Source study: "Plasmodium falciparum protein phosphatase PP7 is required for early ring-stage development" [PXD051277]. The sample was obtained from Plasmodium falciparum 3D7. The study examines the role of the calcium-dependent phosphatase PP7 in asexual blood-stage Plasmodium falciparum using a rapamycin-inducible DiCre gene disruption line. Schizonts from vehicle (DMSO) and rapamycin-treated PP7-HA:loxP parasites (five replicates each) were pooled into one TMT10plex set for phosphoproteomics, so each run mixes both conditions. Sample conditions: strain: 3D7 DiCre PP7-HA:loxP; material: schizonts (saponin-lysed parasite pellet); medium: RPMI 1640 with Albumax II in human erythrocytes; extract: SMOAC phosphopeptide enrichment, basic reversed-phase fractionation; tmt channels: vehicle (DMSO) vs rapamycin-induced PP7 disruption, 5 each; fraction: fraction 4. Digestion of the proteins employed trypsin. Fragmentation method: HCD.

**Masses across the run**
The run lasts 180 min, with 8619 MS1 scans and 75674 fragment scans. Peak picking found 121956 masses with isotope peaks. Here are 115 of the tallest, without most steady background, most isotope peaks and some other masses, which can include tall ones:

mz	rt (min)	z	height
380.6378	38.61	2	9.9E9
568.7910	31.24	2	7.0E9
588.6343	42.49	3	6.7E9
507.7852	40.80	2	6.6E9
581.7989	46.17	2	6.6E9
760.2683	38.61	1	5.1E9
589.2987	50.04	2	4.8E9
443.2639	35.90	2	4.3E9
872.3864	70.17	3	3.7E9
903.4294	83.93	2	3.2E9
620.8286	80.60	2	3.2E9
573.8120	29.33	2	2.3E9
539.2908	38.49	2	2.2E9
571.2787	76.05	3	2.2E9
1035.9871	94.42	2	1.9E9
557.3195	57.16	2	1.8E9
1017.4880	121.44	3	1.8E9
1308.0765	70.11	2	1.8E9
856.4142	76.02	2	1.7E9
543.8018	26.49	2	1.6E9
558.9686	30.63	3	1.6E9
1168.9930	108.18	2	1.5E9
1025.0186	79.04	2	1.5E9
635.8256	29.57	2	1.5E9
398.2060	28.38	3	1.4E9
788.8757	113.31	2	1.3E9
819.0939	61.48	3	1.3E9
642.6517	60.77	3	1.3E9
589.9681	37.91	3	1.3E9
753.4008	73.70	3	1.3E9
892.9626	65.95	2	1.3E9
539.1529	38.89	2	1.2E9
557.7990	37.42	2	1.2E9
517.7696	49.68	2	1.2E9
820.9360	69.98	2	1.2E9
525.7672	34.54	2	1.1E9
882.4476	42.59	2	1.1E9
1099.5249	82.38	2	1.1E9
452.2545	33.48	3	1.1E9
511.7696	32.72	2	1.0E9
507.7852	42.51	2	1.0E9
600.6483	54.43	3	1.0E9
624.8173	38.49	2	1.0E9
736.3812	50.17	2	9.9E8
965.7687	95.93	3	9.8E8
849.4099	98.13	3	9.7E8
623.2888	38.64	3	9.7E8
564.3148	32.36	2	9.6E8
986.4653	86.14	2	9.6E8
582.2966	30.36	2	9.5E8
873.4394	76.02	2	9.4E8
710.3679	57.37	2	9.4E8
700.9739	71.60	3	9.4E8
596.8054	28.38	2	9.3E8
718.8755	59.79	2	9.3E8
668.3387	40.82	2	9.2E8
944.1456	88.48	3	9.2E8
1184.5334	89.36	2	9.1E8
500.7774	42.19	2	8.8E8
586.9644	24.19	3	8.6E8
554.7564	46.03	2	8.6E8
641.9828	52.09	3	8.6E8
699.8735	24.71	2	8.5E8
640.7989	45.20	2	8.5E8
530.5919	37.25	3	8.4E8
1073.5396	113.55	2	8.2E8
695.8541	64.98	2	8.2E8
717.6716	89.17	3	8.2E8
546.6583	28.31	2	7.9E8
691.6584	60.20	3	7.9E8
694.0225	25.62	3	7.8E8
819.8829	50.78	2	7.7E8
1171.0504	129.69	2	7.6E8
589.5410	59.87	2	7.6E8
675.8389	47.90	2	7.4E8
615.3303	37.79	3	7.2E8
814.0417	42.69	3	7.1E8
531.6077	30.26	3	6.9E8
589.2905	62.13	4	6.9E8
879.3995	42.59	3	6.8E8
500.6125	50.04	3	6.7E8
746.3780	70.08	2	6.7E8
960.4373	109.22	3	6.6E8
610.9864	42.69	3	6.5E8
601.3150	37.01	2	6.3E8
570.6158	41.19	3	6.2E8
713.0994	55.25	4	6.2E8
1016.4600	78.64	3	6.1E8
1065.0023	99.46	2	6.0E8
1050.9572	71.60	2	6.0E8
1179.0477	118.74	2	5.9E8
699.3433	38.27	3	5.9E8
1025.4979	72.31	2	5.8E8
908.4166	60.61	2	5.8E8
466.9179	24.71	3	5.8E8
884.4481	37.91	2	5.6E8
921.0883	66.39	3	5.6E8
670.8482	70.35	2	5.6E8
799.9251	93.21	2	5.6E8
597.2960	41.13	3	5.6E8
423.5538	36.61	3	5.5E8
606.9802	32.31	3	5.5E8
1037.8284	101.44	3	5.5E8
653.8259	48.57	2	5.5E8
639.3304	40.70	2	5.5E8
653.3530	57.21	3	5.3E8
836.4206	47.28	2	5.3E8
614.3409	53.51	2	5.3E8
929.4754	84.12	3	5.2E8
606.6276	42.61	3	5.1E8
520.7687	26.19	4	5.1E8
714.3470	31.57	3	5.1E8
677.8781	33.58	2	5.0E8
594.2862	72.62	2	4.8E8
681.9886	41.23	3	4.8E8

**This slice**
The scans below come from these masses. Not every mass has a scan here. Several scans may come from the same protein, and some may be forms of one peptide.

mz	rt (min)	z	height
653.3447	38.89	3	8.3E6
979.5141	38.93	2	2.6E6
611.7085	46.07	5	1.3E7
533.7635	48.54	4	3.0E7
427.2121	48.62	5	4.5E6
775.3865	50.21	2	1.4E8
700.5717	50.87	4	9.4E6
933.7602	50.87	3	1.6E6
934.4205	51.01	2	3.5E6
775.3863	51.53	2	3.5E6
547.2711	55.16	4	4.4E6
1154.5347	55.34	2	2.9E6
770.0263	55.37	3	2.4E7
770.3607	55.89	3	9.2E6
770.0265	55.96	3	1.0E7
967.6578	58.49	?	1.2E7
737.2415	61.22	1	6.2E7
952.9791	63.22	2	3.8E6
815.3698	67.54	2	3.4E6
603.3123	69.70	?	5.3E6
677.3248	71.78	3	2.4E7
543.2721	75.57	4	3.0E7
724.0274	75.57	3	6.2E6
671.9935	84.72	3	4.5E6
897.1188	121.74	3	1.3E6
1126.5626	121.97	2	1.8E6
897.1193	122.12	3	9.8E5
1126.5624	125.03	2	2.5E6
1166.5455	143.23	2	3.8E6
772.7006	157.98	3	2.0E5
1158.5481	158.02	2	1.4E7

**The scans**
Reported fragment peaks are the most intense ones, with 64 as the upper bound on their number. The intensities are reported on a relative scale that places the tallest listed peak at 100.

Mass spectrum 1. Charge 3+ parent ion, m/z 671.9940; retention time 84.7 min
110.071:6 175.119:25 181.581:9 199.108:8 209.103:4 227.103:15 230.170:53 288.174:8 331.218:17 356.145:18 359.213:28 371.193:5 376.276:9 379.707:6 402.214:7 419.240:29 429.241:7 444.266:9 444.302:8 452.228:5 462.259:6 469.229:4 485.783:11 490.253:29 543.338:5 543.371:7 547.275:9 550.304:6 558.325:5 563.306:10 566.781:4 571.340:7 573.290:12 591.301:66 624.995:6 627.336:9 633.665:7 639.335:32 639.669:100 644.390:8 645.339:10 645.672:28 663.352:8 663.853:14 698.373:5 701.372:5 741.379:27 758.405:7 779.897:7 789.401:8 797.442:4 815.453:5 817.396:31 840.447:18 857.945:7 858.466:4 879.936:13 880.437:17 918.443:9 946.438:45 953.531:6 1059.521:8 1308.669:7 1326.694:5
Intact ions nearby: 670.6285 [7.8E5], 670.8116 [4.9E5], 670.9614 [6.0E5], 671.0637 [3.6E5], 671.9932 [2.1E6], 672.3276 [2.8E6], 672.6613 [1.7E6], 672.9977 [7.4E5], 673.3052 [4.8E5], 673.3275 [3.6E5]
Match: [TMT6plex]-EMTPEEIVNS[Phospho]RPFR [0.99]
Source protein: DNA/RNA-binding protein ALBA1 (ALBA1, Q8IAX8)
Fragment ions: 591.30: b3, 230.17: intact tag, 946.44: b6, 639.34: precursor-98^3, 817.40: b5, 490.25: b2, 419.24: y3, 359.21: b1, 175.12: y1, 356.15: PEE internal, 331.22: a1, 227.10: PE internal, 573.29: b3-18, 485.78: y8-98^2, 563.31: a3, 918.44: a6, 1059.52: b7, 288.17: y4^2, 663.35: y11-98^2, 199.11: TP internal, 789.40: a5, 402.21: y3-17, 758.41: y6-98, 429.24: y7-98^2, 550.30: y9-98^2, 379.71: y6-98^2, 462.26: a2, 469.23: PEEI internal

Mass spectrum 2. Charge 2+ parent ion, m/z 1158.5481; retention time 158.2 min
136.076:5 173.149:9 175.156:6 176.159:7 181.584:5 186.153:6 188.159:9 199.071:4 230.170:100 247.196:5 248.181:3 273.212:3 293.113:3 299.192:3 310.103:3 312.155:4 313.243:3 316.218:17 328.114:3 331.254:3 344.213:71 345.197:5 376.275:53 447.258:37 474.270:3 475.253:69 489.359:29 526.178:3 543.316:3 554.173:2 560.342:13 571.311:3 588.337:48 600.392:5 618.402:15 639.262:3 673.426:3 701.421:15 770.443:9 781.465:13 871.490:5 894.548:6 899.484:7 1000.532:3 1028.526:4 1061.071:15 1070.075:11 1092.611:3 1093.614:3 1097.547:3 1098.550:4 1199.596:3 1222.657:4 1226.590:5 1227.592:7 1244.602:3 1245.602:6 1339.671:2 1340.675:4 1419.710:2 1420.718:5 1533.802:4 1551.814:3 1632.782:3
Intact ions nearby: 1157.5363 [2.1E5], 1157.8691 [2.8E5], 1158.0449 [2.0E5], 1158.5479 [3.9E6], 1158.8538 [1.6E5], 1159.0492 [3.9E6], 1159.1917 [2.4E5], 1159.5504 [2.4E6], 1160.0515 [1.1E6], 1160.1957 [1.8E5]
Match: [TMT6plex]-NMLLS[Phospho]EES[Phospho]ELYEIK[TMT6plex] [0.99]
Source protein: Uncharacterized protein (PF3D7_1003000, Q8IK06)
Fragment ions: 230.17: intact tag, 344.21: b1, 475.25: b2, 376.28: y1, 588.34: b3, 447.26: a2, 489.36: y2, 316.22: a1, 701.42: b4, 618.40: y3, 781.47: y4, 560.34: a3, 770.44: b5-98, 899.48: b6-98, 894.55: y5, 600.39: y3-18, 136.08: immonium Y, 1028.53: b7-98, 1093.61: y7-98 iso1, 673.43: a4, 293.11: YE internal, 1092.61: y7-98, 571.31: b3-17

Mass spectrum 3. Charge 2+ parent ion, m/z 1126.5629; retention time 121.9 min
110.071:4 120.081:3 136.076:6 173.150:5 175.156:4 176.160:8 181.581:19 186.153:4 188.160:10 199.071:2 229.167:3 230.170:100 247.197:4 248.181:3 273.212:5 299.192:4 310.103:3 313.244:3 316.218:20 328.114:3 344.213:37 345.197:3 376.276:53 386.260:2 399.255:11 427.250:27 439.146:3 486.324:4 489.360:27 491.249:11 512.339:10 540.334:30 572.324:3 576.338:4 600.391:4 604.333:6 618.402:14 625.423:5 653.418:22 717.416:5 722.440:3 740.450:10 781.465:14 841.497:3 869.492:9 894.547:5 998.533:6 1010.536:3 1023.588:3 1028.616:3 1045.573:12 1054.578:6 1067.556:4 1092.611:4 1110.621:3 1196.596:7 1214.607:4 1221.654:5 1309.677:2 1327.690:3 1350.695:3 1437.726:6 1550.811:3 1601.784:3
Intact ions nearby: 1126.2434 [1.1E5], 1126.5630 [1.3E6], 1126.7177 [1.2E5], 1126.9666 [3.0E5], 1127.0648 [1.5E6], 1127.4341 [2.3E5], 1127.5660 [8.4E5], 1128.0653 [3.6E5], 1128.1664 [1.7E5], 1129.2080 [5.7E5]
Relative to scan 2, the neutral mass is about 63.97 Da lighter. The peaks in common include scan 2's b1, y1, y2, y3, y4 and y5.
Match: [TMT6plex]-NM[Oxidation]LLS[Phospho]EESELYEIK[TMT6plex] [0.50]; else [TMT6plex]-NM[Oxidation]LLSEES[Phospho]ELYEIK[TMT6plex] [0.45]
Localization is not certain.
Source protein: Uncharacterized protein (PF3D7_1003000, Q8IK06)
Fragment ions, taking the likeliest candidate: 230.17: intact tag, 376.28: y1, 344.21: b1, 540.33: b3-64, 489.36: y2, 427.25: b2-64, 653.42: b4-64, 316.22: a1, 618.40: y3, 781.47: y4, 491.25: b2, 604.33: b3, 1437.73: y10-98, 136.08: immonium Y, 894.55: y5, 1221.65: y8-18, 717.42: b4, 600.39: y3-18, 1092.61: y7-18, 576.34: a3, 1350.70: y9-18, 1023.59: y6, 1550.81: y11-98, 1110.62: y7

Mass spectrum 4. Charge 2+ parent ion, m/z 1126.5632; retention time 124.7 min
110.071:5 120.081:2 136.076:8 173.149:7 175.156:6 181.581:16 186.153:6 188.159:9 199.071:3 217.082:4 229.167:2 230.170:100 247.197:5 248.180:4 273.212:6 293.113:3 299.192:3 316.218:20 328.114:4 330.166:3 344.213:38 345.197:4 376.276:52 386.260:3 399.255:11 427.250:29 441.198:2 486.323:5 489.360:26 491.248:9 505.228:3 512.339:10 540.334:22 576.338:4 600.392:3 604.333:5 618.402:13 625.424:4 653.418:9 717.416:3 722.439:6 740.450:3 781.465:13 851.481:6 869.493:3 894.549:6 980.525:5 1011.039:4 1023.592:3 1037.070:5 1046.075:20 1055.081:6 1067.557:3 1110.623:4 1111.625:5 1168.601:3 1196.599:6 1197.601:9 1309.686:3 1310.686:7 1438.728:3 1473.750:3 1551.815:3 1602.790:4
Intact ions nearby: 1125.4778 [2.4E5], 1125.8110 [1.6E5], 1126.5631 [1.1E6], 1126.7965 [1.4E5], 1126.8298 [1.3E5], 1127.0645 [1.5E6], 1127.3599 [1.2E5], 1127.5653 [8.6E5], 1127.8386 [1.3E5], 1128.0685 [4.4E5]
Against scan 2, this peptide measures about 63.97 Da lighter. Shared peaks include that scan's b1, y1, y2, y3, y4 and y5.
Match: [TMT6plex]-NM[Oxidation]LLS[Phospho]EESELYEIK[TMT6plex] [0.98]
Source protein: Uncharacterized protein (PF3D7_1003000, Q8IK06)
Fragment ions: 230.17: intact tag, 376.28: y1, 344.21: b1, 427.25: b2-64, 489.36: y2, 540.33: b3-64, 316.22: a1, 781.47: y4, 618.40: y3, 491.25: b2, 653.42: b4-64, 136.08: immonium Y, 894.55: y5, 1111.63: y7 iso1, 604.33: b3, 576.34: a3, 1110.62: y7, 600.39: y3-18, 717.42: b4, 330.17: SEL internal, 1023.59: y6

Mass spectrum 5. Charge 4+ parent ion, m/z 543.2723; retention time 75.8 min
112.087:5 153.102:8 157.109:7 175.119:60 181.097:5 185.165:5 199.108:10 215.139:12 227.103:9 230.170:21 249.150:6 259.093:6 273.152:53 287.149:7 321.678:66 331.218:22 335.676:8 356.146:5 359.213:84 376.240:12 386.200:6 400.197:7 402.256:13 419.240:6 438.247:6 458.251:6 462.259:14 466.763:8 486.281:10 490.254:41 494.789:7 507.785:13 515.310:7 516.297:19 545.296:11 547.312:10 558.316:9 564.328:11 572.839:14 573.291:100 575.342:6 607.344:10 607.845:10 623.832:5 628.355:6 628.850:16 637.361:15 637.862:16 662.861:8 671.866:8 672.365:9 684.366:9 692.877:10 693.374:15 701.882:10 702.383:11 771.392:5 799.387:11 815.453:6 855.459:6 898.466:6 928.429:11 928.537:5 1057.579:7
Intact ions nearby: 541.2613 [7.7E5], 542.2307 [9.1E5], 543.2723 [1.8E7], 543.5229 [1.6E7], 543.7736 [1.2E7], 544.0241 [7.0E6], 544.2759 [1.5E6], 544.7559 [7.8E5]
Relative to scan 1, this peptide measures about 156.10 Da heavier. Shared peaks include that scan's b1, b2 and y1. Shifted by that mass: scan 1's y3 to 575.34 (y4 here).
Match: [TMT6plex]-EMT[Phospho]PEEIVNSRPFRR [0.99]
Source protein: DNA/RNA-binding protein ALBA1 (ALBA1, Q8IAX8)
Fragment ions: 573.29: b3-98, 359.21: b1, 175.12: y1, 490.25: b2, 331.22: y2, 230.17: intact tag, 516.30: y8^2, 628.85: y10-17^2, 637.86: y10^2 iso1, 693.37: y11-17^2, 637.36: y10^2, 462.26: a2, 572.84: y9^2, 507.79: y8-17^2, 564.33: y9-17^2, 799.39: b5-98, 928.43: b6-98, 702.38: y11^2 iso1, 692.88: y11-18^2, 701.88: y11^2, 199.11: PE-28 internal, 227.10: PE internal, 558.32: y4-17, 466.76: y7^2, 157.11: y1-18, 628.36: y10-18^2, 575.34: y4, 458.25: y7-17^2, 259.09: EE internal, 356.15: PEE internal, 112.09: immonium R-17

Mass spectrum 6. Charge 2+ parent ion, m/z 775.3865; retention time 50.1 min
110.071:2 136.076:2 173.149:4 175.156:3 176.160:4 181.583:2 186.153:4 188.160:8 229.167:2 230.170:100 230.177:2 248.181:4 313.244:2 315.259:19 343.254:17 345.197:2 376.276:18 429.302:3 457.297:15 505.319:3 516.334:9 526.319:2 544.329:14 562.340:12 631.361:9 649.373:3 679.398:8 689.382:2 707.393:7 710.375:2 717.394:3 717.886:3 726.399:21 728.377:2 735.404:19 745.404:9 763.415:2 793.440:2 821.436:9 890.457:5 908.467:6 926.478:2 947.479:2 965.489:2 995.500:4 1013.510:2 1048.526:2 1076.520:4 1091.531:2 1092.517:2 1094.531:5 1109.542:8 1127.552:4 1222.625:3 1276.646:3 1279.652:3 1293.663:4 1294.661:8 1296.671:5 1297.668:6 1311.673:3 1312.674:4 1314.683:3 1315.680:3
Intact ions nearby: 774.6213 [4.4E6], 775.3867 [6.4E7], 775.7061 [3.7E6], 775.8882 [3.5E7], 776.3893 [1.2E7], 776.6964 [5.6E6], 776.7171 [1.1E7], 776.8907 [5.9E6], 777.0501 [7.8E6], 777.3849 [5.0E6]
Match: [TMT6plex]-INSYNS[Phospho]GEK[TMT6plex] [0.99]
Source protein: Uncharacterized protein (PF3D7_1003000, Q8IK06)
Fragment ions: 230.17: intact tag, 726.40: precursor-98^2, 315.26: a1, 376.28: y1, 343.25: b1, 457.30: b2, 544.33: b3, 562.34: y3, 516.33: a3, 631.36: y4-98, 745.40: y5-98, 821.44: b5, 679.40: a4, 1109.54: y8-98, 707.39: b4, 908.47: y6-98, 890.46: b6-98, 995.50: y7-98, 1076.52: b8-98, 429.30: a2, 505.32: y2, 136.08: immonium Y, 526.32: b3-18, 793.44: a5, 689.38: b4-18, 947.48: b7-98

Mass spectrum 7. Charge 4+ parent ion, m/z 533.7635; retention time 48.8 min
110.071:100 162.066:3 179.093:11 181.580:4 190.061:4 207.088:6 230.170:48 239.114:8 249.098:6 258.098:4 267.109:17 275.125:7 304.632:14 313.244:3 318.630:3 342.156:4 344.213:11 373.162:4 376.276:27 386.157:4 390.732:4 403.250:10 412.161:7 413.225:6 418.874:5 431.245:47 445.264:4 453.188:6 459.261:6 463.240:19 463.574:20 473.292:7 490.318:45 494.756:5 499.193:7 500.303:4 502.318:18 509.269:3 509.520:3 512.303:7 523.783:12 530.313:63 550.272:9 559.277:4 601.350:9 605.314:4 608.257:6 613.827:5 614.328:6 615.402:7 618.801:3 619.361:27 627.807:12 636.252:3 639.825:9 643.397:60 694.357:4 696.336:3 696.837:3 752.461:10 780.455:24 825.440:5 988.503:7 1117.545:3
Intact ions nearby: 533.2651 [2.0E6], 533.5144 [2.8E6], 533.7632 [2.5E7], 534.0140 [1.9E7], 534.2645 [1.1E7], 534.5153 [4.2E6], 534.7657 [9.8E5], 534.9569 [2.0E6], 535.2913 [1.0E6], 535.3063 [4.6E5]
Match: [TMT6plex]-NSVLHHEYS[Phospho]HENK[TMT6plex] [0.99]
Source protein: Uncharacterized protein (PF3D7_1003000, Q8IK06)
Fragment ions: 110.07: immonium H, 530.31: b3, 643.40: b4, 230.17: intact tag, 431.25: b2, 490.32: y2, 619.36: y3, 376.28: y1, 780.46: b5, 502.32: a3, 267.11: HE internal, 523.78: b7^2, 627.81: y8-98^2, 344.21: b1, 752.46: a5, 403.25: a2, 601.35: y3-18, 639.83: b9-98^2, 239.11: HE-28 internal, 988.50: y6-98, 615.40: a4, 275.13: HH internal, 512.30: b3-18, 473.29: y2-17, 249.10: HE-18 internal, 459.26: b6^2, 413.23: y5-98^2, 825.44: y5-98, 494.76: y6-98^2, 605.31: b8^2, 559.28: y7-98^2, 390.73: b5^2, 696.84: y9-98^2 iso1, 509.52: precursor-98^4 iso1, 509.27: precursor-98^4, 696.34: y9-98^2, 1117.55: y7-98

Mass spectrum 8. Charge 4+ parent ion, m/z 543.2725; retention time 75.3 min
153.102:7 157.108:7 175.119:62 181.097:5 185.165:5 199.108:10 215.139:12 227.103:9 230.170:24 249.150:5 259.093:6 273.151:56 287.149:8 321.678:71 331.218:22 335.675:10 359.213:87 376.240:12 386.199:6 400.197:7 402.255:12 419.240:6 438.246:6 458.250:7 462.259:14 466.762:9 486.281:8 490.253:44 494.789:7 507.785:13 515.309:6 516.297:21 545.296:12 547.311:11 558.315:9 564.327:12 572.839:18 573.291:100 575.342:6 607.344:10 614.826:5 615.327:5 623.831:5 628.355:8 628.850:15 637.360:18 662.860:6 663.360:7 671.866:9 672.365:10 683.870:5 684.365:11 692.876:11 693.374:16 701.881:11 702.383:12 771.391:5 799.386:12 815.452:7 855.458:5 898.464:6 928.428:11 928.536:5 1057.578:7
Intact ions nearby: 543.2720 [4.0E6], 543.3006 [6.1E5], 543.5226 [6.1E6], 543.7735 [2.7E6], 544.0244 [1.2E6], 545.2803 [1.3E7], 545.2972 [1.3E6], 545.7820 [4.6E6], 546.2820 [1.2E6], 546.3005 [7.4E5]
The same precursor as scan 5. The peaks in common include scan 5's y1, y2, y4, y7^2, y8^2, y9^2, y10^2 and y11^2.
Match: [TMT6plex]-EMT[Phospho]PEEIVNSRPFRR [0.99]
Source protein: DNA/RNA-binding protein ALBA1 (ALBA1, Q8IAX8)
Fragment ions: 573.29: b3-98, 359.21: b1, 175.12: y1, 490.25: b2, 230.17: intact tag, 331.22: y2, 516.30: y8^2, 572.84: y9^2, 637.36: y10^2, 693.37: y11-17^2, 628.85: y10-17^2, 462.26: a2, 507.79: y8-17^2, 799.39: b5-98, 564.33: y9-17^2, 702.38: y11^2 iso1, 701.88: y11^2, 692.88: y11-18^2, 928.43: b6-98, 199.11: PE-28 internal, 466.76: y7^2, 558.32: y4-17, 227.10: PE internal, 628.36: y10-18^2, 157.11: y1-18, 458.25: y7-17^2, 259.09: EE internal, 575.34: y4

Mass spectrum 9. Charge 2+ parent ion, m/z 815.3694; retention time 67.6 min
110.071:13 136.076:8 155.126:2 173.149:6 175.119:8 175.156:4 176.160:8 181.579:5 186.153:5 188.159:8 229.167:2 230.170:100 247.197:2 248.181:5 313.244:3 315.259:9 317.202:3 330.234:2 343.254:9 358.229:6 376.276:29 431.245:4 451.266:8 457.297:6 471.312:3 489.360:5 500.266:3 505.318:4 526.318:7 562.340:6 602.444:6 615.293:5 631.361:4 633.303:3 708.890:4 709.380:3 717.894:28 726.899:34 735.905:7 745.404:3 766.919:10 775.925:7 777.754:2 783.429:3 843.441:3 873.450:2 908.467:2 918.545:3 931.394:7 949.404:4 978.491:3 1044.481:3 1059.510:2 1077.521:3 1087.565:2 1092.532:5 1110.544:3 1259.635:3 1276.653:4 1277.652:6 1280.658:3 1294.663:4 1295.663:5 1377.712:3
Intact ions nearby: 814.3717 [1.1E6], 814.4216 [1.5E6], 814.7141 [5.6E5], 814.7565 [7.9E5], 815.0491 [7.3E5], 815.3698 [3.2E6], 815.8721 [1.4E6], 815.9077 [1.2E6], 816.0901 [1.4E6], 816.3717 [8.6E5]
Compared with scan 6, this peptide measures about 79.97 Da heavier. The peaks in common include scan 6's b1, b2, y1, y2 and y3.
Match: [TMT6plex]-INS[Phospho]YNS[Phospho]GEK[TMT6plex] [0.98]
Source protein: Uncharacterized protein (PF3D7_1003000, Q8IK06)
Fragment ions: 230.17: intact tag, 376.28: y1, 315.26: a1, 343.25: b1, 136.08: immonium Y, 526.32: b3-98, 457.30: b2, 562.34: y3, 631.36: y4-98, 505.32: y2, 745.40: y5-98, 908.47: y6-98

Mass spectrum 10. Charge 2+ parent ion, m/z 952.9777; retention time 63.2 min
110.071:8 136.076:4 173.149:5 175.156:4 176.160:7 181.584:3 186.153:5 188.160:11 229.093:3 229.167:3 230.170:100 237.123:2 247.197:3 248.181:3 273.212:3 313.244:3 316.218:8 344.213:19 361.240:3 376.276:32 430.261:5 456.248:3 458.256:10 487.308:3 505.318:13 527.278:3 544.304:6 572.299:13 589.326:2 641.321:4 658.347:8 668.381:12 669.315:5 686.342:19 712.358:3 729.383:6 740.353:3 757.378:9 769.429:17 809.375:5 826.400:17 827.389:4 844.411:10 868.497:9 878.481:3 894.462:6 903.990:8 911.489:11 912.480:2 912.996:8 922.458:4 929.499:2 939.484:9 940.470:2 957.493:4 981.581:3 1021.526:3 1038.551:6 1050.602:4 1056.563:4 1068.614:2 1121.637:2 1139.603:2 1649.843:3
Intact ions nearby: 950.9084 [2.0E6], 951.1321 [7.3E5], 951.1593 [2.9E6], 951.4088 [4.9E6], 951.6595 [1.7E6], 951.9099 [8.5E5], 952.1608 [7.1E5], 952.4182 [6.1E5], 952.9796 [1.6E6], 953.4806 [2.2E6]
Match: [TMT6plex]-NNNNAS[Phospho]IVTYEK[TMT6plex] [0.98]
Source protein: Uncharacterized protein (PF3D7_1003000, Q8IK06)
Fragment ions: 230.17: intact tag, 376.28: y1, 686.34: b4, 344.21: b1, 826.40: b6-98, 769.43: y4, 572.30: b3, 505.32: y2, 668.38: y3, 458.26: b2, 939.48: b7-98, 757.38: b5, 868.50: y5, 316.22: a1, 903.99: precursor-98^2, 658.35: a4, 729.38: a5, 544.30: a3, 1038.55: b8-98, 430.26: a2, 669.32: b4-17, 1050.60: y7-98, 136.08: immonium Y, 981.58: y6, 229.09: NN internal, 487.31: y2-18, 740.35: b5-17, 1121.64: y8-98, 1139.60: b9-98

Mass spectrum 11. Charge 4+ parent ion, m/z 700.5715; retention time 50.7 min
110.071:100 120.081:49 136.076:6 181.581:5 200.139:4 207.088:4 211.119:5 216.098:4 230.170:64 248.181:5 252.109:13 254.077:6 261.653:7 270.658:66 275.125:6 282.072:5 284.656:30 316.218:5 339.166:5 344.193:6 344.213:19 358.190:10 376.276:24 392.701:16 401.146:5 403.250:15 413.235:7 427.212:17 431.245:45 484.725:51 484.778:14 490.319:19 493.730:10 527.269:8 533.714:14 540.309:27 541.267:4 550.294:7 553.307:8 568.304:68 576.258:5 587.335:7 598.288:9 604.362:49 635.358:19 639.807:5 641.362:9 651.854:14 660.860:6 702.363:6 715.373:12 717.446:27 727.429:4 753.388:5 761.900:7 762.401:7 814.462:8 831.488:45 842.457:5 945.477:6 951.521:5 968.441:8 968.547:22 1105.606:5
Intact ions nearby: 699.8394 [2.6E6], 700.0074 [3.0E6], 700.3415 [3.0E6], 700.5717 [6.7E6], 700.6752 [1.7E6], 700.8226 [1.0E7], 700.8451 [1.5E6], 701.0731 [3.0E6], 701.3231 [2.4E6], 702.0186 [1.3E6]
Match: [TMT6plex]-NSHFS[Phospho]S[Phospho]DINTTTHHNINNK[TMT6plex] [0.90]
Source protein: Uncharacterized protein (PF3D7_1003000, Q8IK06)
Fragment ions: 110.07: immonium H, 568.30: b3, 230.17: intact tag, 120.08: immonium F, 604.36: y3, 831.49: y5, 431.25: b2, 284.66: b3^2, 717.45: y4, 540.31: a3, 376.28: y1, 968.55: y6, 490.32: y2, 344.21: b1, 392.70: b5-98^2, 403.25: a2, 533.71: b7-98^2, 484.78: y6^2, 252.11: HN internal, 715.37: b4, 358.19: b4^2, 553.31: y7^2, 814.46: y5-17, 762.40: y11^2 iso1, 550.29: b3-18, 413.24: b2-18, 761.90: y11^2, 587.34: y3-17, 275.13: HH internal, 1105.61: y7, 753.39: y11-17^2, 316.22: a1, 951.52: y6-17, 216.10: NT internal

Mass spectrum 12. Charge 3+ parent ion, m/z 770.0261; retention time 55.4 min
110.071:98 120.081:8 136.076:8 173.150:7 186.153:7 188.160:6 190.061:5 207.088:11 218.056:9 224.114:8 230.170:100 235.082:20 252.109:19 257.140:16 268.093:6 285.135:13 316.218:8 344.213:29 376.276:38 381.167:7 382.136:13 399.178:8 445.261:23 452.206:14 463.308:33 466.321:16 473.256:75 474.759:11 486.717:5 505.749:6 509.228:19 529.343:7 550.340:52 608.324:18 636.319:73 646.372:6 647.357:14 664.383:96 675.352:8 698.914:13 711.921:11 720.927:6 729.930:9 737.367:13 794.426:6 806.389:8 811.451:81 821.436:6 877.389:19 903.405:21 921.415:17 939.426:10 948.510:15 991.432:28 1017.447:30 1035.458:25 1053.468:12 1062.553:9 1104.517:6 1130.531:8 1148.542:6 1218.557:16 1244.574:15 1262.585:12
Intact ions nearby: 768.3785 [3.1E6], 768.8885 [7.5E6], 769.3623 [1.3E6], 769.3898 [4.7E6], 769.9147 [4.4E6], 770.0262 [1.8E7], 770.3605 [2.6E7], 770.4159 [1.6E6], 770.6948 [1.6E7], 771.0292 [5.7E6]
Match: [TMT6plex]-NEYTS[Phospho]DNINHFNSSK[TMT6plex] [0.98]
Source protein: Uncharacterized protein (PF3D7_1003000, Q8IK06)
Fragment ions: 230.17: intact tag, 110.07: immonium H, 664.38: y4, 811.45: y5, 473.26: b2, 636.32: b3, 550.34: y3, 376.28: y1, 463.31: y2, 344.21: b1, 1035.46: b7-98, 445.26: a2, 252.11: NH internal, 608.32: a3, 921.42: b6-98, 257.14: HF-28 internal, 948.51: y6, 647.36: y4-17, 737.37: b4, 285.14: HF internal, 1262.59: b9-98, 474.76: y6^2, 1062.55: y7, 136.08: immonium Y, 399.18: NHF internal, 224.11: NH-28 internal, 806.39: b5-98, 120.08: immonium F, 316.22: a1, 646.37: y4-18, 1148.54: b8-98, 794.43: y5-17

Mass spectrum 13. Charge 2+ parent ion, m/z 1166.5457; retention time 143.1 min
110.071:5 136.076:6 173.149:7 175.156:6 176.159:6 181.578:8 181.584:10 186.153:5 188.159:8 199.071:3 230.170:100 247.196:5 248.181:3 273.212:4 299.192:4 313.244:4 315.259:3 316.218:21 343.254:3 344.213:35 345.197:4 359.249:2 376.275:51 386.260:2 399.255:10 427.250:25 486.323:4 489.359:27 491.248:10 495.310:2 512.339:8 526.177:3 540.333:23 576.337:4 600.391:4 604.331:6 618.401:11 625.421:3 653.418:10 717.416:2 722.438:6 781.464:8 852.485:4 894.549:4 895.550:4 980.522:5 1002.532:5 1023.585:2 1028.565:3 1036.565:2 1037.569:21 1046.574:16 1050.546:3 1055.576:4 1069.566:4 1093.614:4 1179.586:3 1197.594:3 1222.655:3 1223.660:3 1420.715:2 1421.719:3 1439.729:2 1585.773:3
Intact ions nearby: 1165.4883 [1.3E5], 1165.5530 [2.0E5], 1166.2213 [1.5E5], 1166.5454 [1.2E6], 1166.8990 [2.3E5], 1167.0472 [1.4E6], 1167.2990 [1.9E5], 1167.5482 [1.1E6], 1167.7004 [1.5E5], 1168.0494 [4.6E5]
Relative to scan 4, the neutral mass is about 79.96 Da heavier. Shared peaks include that scan's b3, b4, y1, y2, y3, y4, y5 and y6.
Match: [TMT6plex]-NM[Oxidation]LLS[Phospho]EES[Phospho]ELYEIK[TMT6plex] [0.99]
Source protein: Uncharacterized protein (PF3D7_1003000, Q8IK06)
Fragment ions: 230.17: intact tag, 376.28: y1, 344.21: b1, 489.36: y2, 427.25: b2-64, 540.33: b3-64, 316.22: a1, 618.40: y3, 491.25: b2, 653.42: b4-64, 781.46: y4, 136.08: immonium Y, 604.33: b3, 600.39: y3-18, 576.34: a3, 895.55: y5 iso1, 894.55: y5, 717.42: b4, 359.25: y1-17, 1023.59: y6

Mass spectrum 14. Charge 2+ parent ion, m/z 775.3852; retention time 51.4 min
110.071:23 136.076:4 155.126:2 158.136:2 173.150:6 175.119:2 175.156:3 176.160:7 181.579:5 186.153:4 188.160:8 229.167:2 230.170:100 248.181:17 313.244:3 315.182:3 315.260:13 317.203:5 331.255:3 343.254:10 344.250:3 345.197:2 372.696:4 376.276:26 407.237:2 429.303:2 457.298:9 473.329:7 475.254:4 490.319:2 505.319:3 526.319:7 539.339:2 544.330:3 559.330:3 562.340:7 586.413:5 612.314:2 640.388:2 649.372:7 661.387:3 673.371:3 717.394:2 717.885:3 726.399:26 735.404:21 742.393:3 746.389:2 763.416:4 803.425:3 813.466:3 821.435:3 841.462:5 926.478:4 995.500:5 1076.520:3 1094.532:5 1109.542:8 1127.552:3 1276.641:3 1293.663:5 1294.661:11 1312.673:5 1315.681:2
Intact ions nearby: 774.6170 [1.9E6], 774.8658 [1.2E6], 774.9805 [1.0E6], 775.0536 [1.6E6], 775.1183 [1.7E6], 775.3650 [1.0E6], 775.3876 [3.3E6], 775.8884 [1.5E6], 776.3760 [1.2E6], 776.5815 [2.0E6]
The same precursor as scan 6. A modification may sit on another residue here, which would move the fragments between the two sites. The peaks in common include scan 6's b1, b2, y1, y2 and y3.
Match: [TMT6plex]-INS[Phospho]YNSGEK[TMT6plex] [0.99]
Source protein: Uncharacterized protein (PF3D7_1003000, Q8IK06)
Fragment ions: 230.17: intact tag, 376.28: y1, 726.40: precursor-98^2, 315.26: a1, 343.25: b1, 457.30: b2, 1109.54: y8-98, 526.32: b3-98, 649.37: y4, 562.34: y3, 995.50: y7-98, 763.42: y5, 926.48: y6, 136.08: immonium Y, 544.33: y3-18, 803.43: b5-98, 1076.52: b8-98, 505.32: y2, 429.30: a2, 746.39: y5-17

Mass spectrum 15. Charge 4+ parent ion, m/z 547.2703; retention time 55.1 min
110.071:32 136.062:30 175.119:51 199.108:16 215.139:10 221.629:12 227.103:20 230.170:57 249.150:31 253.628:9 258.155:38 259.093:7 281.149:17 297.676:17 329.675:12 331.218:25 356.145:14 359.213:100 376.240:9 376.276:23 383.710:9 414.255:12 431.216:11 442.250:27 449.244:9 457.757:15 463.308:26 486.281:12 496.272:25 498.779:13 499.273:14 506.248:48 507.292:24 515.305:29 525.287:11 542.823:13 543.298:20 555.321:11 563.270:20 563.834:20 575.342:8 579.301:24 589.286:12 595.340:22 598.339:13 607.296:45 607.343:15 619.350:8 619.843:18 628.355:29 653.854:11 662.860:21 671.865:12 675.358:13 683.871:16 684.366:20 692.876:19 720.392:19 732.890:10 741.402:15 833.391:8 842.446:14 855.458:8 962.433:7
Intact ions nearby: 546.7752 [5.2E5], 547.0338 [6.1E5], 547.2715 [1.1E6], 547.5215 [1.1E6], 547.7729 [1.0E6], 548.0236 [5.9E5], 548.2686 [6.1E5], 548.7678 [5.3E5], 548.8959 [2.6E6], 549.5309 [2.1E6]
Relative to scan 8, the neutral mass is about 15.99 Da heavier. Shared peaks include scan 8's b1, y1, y2 and y4. Shifted by that mass: that scan's b2 to 506.25.
Match: [TMT6plex]-EM[Oxidation]TPEEIVNS[Phospho]RPFRR [0.99]
Source protein: DNA/RNA-binding protein ALBA1 (ALBA1, Q8IAX8)
Fragment ions: 359.21: b1, 230.17: intact tag, 175.12: y1, 506.25: b2, 607.30: b3, 628.36: y10-98^2, 442.25: b2-64, 331.22: y2, 579.30: a3, 507.29: y8-98^2, 543.30: b3-64, 563.83: y9-98^2, 692.88: y11-98^2, 741.40: y12-98^2, 457.76: y7-98^2, 356.15: PEE internal, 589.29: b3-18, 833.39: b5, 575.34: y4, 962.43: b6

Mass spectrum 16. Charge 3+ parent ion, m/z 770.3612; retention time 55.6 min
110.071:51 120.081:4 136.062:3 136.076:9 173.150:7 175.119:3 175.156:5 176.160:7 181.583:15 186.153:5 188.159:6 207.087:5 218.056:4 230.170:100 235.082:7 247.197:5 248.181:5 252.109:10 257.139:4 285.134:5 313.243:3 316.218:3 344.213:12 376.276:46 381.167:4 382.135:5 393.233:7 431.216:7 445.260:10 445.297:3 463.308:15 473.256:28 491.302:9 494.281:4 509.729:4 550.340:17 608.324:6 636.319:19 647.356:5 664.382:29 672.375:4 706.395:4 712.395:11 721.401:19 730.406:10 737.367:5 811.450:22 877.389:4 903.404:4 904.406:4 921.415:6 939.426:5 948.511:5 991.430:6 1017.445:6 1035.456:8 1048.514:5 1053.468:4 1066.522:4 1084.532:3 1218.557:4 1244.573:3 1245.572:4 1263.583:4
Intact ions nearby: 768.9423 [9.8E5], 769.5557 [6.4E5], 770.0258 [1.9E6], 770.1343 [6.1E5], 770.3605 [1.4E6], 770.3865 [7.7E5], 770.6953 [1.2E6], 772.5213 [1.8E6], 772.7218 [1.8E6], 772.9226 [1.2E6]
Match: [TMT6plex]-NEYTS[Phospho]DNINHFNSSK[TMT6plex] picked at isotope +1 [0.95]
Source protein: Uncharacterized protein (PF3D7_1003000, Q8IK06)
Fragment ions: 230.17: intact tag, 110.07: immonium H, 376.28: y1, 664.38: y4, 473.26: b2, 811.45: y5, 636.32: b3, 550.34: y3, 463.31: y2, 344.21: b1, 252.11: NH internal, 445.26: a2, 136.08: immonium Y, 1035.46: b7-98, 921.42: b6-98, 608.32: a3, 737.37: b4, 285.13: HF internal, 948.51: y6, 647.36: y4-17, 257.14: HF-28 internal, 120.08: immonium F, 316.22: a1, 445.30: y2-18

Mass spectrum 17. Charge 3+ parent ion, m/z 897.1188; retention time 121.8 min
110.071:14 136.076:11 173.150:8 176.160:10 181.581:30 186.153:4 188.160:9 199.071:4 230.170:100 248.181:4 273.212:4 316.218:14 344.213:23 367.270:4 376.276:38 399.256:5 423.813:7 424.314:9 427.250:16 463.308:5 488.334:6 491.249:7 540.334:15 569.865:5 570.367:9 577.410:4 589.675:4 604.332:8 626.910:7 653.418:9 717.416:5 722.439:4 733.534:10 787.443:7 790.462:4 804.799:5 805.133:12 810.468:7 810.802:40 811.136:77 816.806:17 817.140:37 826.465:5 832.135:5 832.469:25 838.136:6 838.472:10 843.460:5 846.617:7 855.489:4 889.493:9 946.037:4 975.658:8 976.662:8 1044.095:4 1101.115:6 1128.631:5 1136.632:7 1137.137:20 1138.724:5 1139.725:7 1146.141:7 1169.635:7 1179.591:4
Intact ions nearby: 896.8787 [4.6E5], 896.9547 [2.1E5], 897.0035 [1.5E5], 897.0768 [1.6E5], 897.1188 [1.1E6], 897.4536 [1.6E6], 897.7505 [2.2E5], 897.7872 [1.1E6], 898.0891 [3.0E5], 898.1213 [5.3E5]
Relative to scan 13, this peptide measures about 357.26 Da heavier. Recurring here: scan 13's b1, b2, b3, b4 and y1. Shifted by that mass: scan 13's y2 to 846.62 (y3 here), y3 to 975.66 (y4 here), y4 to 1138.72 (y5 here).
Match: [TMT6plex]-NM[Oxidation]LLS[Phospho]EES[Phospho]ELYEIK[TMT6plex]K[TMT6plex] [0.99]
Source protein: Uncharacterized protein (PF3D7_1003000, Q8IK06)
Fragment ions: 230.17: intact tag, 376.28: y1, 344.21: b1, 427.25: b2-64, 540.33: b3-64, 316.22: a1, 136.08: immonium Y, 733.53: y2, 653.42: b4-64, 976.66: y4 iso1, 604.33: b3, 975.66: y4, 423.81: y3^2, 846.62: y3, 491.25: b2, 488.33: y4^2, 1138.72: y5, 717.42: b4, 569.87: y5^2, 367.27: y2^2

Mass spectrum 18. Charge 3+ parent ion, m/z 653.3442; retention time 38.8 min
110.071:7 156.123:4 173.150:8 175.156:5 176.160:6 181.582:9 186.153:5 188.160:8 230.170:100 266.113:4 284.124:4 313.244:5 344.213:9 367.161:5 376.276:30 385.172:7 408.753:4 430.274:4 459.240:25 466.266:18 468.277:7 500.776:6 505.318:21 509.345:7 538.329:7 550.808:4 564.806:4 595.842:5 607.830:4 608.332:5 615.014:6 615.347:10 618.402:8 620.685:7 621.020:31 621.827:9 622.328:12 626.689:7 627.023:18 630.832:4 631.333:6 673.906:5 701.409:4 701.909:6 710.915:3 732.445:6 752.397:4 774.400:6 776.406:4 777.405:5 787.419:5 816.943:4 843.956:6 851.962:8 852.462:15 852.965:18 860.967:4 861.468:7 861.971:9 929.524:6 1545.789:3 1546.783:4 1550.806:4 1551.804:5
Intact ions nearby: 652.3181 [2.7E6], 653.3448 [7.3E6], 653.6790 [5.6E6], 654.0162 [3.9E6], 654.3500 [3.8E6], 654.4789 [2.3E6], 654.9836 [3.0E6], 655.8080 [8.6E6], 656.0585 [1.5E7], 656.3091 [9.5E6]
Match: [TMT6plex]-NDK[TMT6plex]DS[Phospho]QNIEK[TMT6plex] [0.99]
Source protein: Uncharacterized protein (PF3D7_1003000, Q8IK06)
Fragment ions: 230.17: intact tag, 376.28: y1, 459.24: b2, 505.32: y2, 466.27: b4^2, 622.33: b7-98^2 iso1, 344.21: b1, 621.83: b7-98^2, 618.40: y3, 620.69: precursor-98^3, 732.45: y4, 701.91: y8-98^2 iso1, 929.52: y6-98, 500.78: b5-98^2, 701.41: y8-98^2, 564.81: b6-98^2, 408.75: b3^2

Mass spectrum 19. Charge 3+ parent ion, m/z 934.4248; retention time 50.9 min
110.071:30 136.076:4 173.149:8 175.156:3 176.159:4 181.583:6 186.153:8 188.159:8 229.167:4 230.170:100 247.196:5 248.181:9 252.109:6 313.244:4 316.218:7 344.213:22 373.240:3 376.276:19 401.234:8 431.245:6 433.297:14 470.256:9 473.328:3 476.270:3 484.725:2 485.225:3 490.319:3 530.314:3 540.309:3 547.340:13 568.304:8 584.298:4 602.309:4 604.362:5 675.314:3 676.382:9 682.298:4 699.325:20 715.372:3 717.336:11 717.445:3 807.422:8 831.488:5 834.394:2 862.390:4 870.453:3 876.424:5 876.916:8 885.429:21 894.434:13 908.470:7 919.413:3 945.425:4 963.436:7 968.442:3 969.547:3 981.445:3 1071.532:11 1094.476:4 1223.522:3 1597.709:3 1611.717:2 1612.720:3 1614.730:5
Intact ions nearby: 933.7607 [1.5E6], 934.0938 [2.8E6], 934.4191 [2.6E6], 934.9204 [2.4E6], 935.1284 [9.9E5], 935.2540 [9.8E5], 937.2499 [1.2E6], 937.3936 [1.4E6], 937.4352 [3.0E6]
Match: [TMT6plex]-NSHFS[Phospho]S[Phospho]DINTTTHHNINNK[TMT6plex] picked at isotope +2 [0.20]; else [TMT6plex]-NSHFSS[Phospho]DINTTT[Phospho]HHNINNK[TMT6plex] picked at isotope +2 [0.15]; else [TMT6plex]-NSHFS[Phospho]SDINTTT[Phospho]HHNINNK[TMT6plex] picked at isotope +2 [0.10]; else [TMT6plex]-NSHFSS[Phospho]DINTT[Phospho]THHNINNK[TMT6plex] picked at isotope +2 [0.10]
Localization is not certain.
Source protein: Uncharacterized protein (PF3D7_1003000, Q8IK06), if the peptide is right
Fragment ions, taking the likeliest candidate: 230.17: intact tag, 110.07: immonium H, 344.21: b1, 376.28: y1, 568.30: b3, 316.22: a1, 431.25: b2, 604.36: y3, 831.49: y5, 717.45: y4, 540.31: a3, 715.37: b4, 490.32: y2

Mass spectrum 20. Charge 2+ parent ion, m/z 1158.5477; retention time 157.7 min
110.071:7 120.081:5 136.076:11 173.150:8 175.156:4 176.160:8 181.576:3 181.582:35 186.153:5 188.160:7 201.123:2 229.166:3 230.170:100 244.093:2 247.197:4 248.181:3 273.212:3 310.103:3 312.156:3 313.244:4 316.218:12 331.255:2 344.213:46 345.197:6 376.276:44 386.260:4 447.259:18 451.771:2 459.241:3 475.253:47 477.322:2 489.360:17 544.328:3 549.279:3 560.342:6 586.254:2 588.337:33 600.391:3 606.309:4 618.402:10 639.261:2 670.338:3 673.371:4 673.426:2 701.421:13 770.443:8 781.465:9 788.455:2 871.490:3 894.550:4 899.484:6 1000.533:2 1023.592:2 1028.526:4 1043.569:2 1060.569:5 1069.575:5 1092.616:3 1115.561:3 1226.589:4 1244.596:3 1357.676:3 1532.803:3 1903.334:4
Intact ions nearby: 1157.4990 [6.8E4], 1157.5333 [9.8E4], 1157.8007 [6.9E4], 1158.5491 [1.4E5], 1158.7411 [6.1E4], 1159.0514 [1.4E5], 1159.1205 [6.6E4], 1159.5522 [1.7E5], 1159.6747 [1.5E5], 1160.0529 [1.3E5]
Same precursor as scan 2. Recurring here: scan 2's b2, b3, b4, y1, y2, y3, y4 and y5.
Match: [TMT6plex]-NMLLS[Phospho]EES[Phospho]ELYEIK[TMT6plex] [0.99]
Source protein: Uncharacterized protein (PF3D7_1003000, Q8IK06)
Fragment ions: 230.17: intact tag, 475.25: b2, 344.21: b1, 376.28: y1, 588.34: b3, 447.26: a2, 489.36: y2, 701.42: b4, 316.22: a1, 136.08: immonium Y, 618.40: y3, 781.47: y4, 770.44: b5-98, 560.34: a3, 899.48: b6-98, 1028.53: b7-98, 894.55: y5, 600.39: y3-18, 1092.62: y7-98, 673.43: a4, 1023.59: y6

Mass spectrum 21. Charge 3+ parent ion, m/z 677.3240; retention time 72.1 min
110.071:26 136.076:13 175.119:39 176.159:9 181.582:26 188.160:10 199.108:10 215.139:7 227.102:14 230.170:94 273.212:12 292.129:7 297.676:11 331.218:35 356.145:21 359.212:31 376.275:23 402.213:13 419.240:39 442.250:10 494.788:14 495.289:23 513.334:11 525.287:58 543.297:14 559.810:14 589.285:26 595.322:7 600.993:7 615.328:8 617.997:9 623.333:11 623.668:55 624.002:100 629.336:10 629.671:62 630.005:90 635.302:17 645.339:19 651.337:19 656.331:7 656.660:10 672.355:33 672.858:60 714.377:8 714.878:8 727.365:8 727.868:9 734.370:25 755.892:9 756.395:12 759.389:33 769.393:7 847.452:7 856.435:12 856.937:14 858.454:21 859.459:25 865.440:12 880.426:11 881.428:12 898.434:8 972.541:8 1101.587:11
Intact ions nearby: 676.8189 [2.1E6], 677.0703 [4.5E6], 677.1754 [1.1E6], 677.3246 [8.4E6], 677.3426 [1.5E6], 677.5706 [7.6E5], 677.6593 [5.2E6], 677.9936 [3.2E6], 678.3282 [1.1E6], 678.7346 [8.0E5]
Relative to scan 1, this peptide measures about 15.99 Da heavier. The peaks in common include that scan's b1, y1 and y3.
Match: [TMT6plex]-EM[Oxidation]T[Phospho]PEEIVNSRPFR [0.90]
Source protein: DNA/RNA-binding protein ALBA1 (ALBA1, Q8IAX8)
Fragment ions: 230.17: intact tag, 175.12: y1, 419.24: y3, 331.22: a1, 672.36: y11^2, 759.39: y6-17, 359.21: b1, 589.29: b3-98, 356.15: PEE internal, 858.45: y7-17, 494.79: y8^2, 402.21: y3-17, 442.25: b2-64

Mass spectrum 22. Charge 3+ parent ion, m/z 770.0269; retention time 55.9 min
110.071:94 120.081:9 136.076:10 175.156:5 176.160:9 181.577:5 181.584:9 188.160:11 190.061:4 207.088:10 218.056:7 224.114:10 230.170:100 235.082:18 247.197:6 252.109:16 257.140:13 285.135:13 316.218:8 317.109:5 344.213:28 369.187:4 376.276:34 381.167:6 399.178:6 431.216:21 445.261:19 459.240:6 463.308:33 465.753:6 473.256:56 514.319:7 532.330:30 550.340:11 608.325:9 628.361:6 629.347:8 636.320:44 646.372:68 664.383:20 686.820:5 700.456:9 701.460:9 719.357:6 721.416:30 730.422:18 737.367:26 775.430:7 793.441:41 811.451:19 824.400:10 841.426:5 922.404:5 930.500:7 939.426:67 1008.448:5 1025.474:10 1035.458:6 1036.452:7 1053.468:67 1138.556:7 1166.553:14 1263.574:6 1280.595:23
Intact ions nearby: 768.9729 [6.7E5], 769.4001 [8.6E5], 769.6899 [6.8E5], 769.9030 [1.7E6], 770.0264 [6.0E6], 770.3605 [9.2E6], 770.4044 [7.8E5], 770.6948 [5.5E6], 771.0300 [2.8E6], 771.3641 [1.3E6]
The same precursor as scan 12. A modification may sit on another residue here, which would move the fragments between the two sites. The peaks in common include scan 12's b1, b2, b3, b4, y1 and y2.
Match: [TMT6plex]-NEYTSDNINHFNS[Phospho]SK[TMT6plex] [0.98]
Source protein: Uncharacterized protein (PF3D7_1003000, Q8IK06)
Fragment ions: 230.17: intact tag, 110.07: immonium H, 646.37: y4-98, 1053.47: b7, 939.43: b6, 473.26: b2, 636.32: b3, 793.44: y5-98, 376.28: y1, 463.31: y2, 532.33: y3-98, 344.21: b1, 737.37: b4, 1280.60: b9, 445.26: a2, 252.11: NH internal, 1166.55: b8, 257.14: HF-28 internal, 285.14: HF internal, 824.40: b5, 136.08: immonium Y, 224.11: NH-28 internal, 1025.47: a7, 608.33: a3, 120.08: immonium F, 316.22: a1, 1138.56: a8, 930.50: y6-98, 1036.45: b7-17, 1263.57: b9-17, 719.36: b4-18, 1035.46: b7-18, 465.75: y6-98^2, 399.18: NHF internal, 317.11: SDN internal, 922.40: b6-17

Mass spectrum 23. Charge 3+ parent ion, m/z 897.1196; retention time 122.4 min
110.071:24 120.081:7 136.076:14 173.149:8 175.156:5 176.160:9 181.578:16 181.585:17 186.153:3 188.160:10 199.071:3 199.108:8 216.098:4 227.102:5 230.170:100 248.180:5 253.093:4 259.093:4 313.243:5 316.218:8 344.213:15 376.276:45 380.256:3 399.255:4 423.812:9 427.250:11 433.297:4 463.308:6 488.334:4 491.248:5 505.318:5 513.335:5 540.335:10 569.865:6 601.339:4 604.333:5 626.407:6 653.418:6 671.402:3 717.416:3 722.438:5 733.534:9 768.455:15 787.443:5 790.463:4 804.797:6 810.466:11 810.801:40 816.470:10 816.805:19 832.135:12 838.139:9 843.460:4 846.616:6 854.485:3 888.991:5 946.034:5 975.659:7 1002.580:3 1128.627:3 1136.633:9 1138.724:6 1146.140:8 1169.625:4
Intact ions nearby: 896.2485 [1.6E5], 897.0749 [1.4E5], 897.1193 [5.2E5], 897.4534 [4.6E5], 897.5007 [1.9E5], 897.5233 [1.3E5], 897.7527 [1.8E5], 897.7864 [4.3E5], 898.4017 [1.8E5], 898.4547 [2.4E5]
The same precursor as scan 17. Shared peaks include that scan's y1, y2, y3, y3^2, y4, y4^2, y5 and y5^2.
Match: [TMT6plex]-NM[Oxidation]LLS[Phospho]EES[Phospho]ELYEIK[TMT6plex]K[TMT6plex] [0.99]
Source protein: Uncharacterized protein (PF3D7_1003000, Q8IK06)
Fragment ions: 230.17: intact tag, 376.28: y1, 344.21: b1, 136.08: immonium Y, 427.25: b2-64, 540.34: b3-64, 423.81: y3^2, 733.53: y2, 316.22: a1, 975.66: y4, 569.87: y5^2, 846.62: y3, 626.41: y6^2, 1138.72: y5, 653.42: b4-64, 604.33: b3, 491.25: b2, 488.33: y4^2, 717.42: b4, 854.49: y10-98^2

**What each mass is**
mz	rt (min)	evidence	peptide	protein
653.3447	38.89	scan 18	[TMT6plex]-NDK[TMT6plex]DS[Phospho]QNIEK[TMT6plex]	Uncharacterized protein (Q8IK06)
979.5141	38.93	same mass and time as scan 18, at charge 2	[TMT6plex]-NDK[TMT6plex]DS[Phospho]QNIEK[TMT6plex]	Uncharacterized protein (Q8IK06)
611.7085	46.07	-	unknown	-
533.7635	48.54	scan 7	[TMT6plex]-NSVLHHEYS[Phospho]HENK[TMT6plex]	Uncharacterized protein (Q8IK06)
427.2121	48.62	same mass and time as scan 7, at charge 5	[TMT6plex]-NSVLHHEYS[Phospho]HENK[TMT6plex]	Uncharacterized protein (Q8IK06)
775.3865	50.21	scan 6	[TMT6plex]-INSYNS[Phospho]GEK[TMT6plex]	Uncharacterized protein (Q8IK06)
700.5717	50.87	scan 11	[TMT6plex]-NSHFS[Phospho]S[Phospho]DINTTTHHNINNK[TMT6plex]	Uncharacterized protein (Q8IK06)
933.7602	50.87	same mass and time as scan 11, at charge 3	[TMT6plex]-NSHFS[Phospho]S[Phospho]DINTTTHHNINNK[TMT6plex]	Uncharacterized protein (Q8IK06)
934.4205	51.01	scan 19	[TMT6plex]-NSHFS[Phospho]S[Phospho]DINTTTHHNINNK[TMT6plex] picked at isotope +2 (only a guess)	Uncharacterized protein (Q8IK06), if the peptide is right
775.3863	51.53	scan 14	[TMT6plex]-INS[Phospho]YNSGEK[TMT6plex]	Uncharacterized protein (Q8IK06)
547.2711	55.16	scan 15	[TMT6plex]-EM[Oxidation]TPEEIVNS[Phospho]RPFRR	ALBA1
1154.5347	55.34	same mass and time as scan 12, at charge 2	[TMT6plex]-NEYTS[Phospho]DNINHFNSSK[TMT6plex]	Uncharacterized protein (Q8IK06)
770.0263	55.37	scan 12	[TMT6plex]-NEYTS[Phospho]DNINHFNSSK[TMT6plex]	Uncharacterized protein (Q8IK06)
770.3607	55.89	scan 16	[TMT6plex]-NEYTS[Phospho]DNINHFNSSK[TMT6plex] picked at isotope +1	Uncharacterized protein (Q8IK06)
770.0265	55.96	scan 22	[TMT6plex]-NEYTSDNINHFNS[Phospho]SK[TMT6plex]	Uncharacterized protein (Q8IK06)
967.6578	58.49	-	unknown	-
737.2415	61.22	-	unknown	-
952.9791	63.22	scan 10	[TMT6plex]-NNNNAS[Phospho]IVTYEK[TMT6plex]	Uncharacterized protein (Q8IK06)
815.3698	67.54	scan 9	[TMT6plex]-INS[Phospho]YNS[Phospho]GEK[TMT6plex]	Uncharacterized protein (Q8IK06)
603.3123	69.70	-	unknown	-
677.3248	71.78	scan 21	[TMT6plex]-EM[Oxidation]T[Phospho]PEEIVNSRPFR	ALBA1
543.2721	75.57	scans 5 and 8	[TMT6plex]-EMT[Phospho]PEEIVNSRPFRR	ALBA1
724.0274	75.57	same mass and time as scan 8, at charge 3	[TMT6plex]-EMT[Phospho]PEEIVNSRPFRR	ALBA1
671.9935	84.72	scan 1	[TMT6plex]-EMTPEEIVNS[Phospho]RPFR	ALBA1
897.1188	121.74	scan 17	[TMT6plex]-NM[Oxidation]LLS[Phospho]EES[Phospho]ELYEIK[TMT6plex]K[TMT6plex]	Uncharacterized protein (Q8IK06)
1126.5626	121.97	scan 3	[TMT6plex]-NM[Oxidation]LLS[Phospho]EESELYEIK[TMT6plex] (site uncertain)	Uncharacterized protein (Q8IK06)
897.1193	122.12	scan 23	[TMT6plex]-NM[Oxidation]LLS[Phospho]EES[Phospho]ELYEIK[TMT6plex]K[TMT6plex]	Uncharacterized protein (Q8IK06)
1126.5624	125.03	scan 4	[TMT6plex]-NM[Oxidation]LLS[Phospho]EESELYEIK[TMT6plex]	Uncharacterized protein (Q8IK06)
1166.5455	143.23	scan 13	[TMT6plex]-NM[Oxidation]LLS[Phospho]EES[Phospho]ELYEIK[TMT6plex]	Uncharacterized protein (Q8IK06)
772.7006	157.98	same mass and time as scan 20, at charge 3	[TMT6plex]-NMLLS[Phospho]EES[Phospho]ELYEIK[TMT6plex]	Uncharacterized protein (Q8IK06)
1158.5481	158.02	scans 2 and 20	[TMT6plex]-NMLLS[Phospho]EES[Phospho]ELYEIK[TMT6plex]	Uncharacterized protein (Q8IK06)

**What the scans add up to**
- Scans 1, 5, 8, 15 and 21: 2 peptides of DNA/RNA-binding protein ALBA1 (ALBA1, Q8IAX8). These scans cover residues 127-141 of its 248 residues.
- Scans 2, 3, 4, 6, 7, 9, 10, 11, 12, 13, 14, 16, 17, 18, 20, 22 and 23: 8 peptides of Uncharacterized protein (PF3D7_1003000, Q8IK06). These scans cover residues 236-247, 251-282, 304-312, 468-482, 490-499 and 778-792 of its 1272 residues. Scan 19 may belong here too.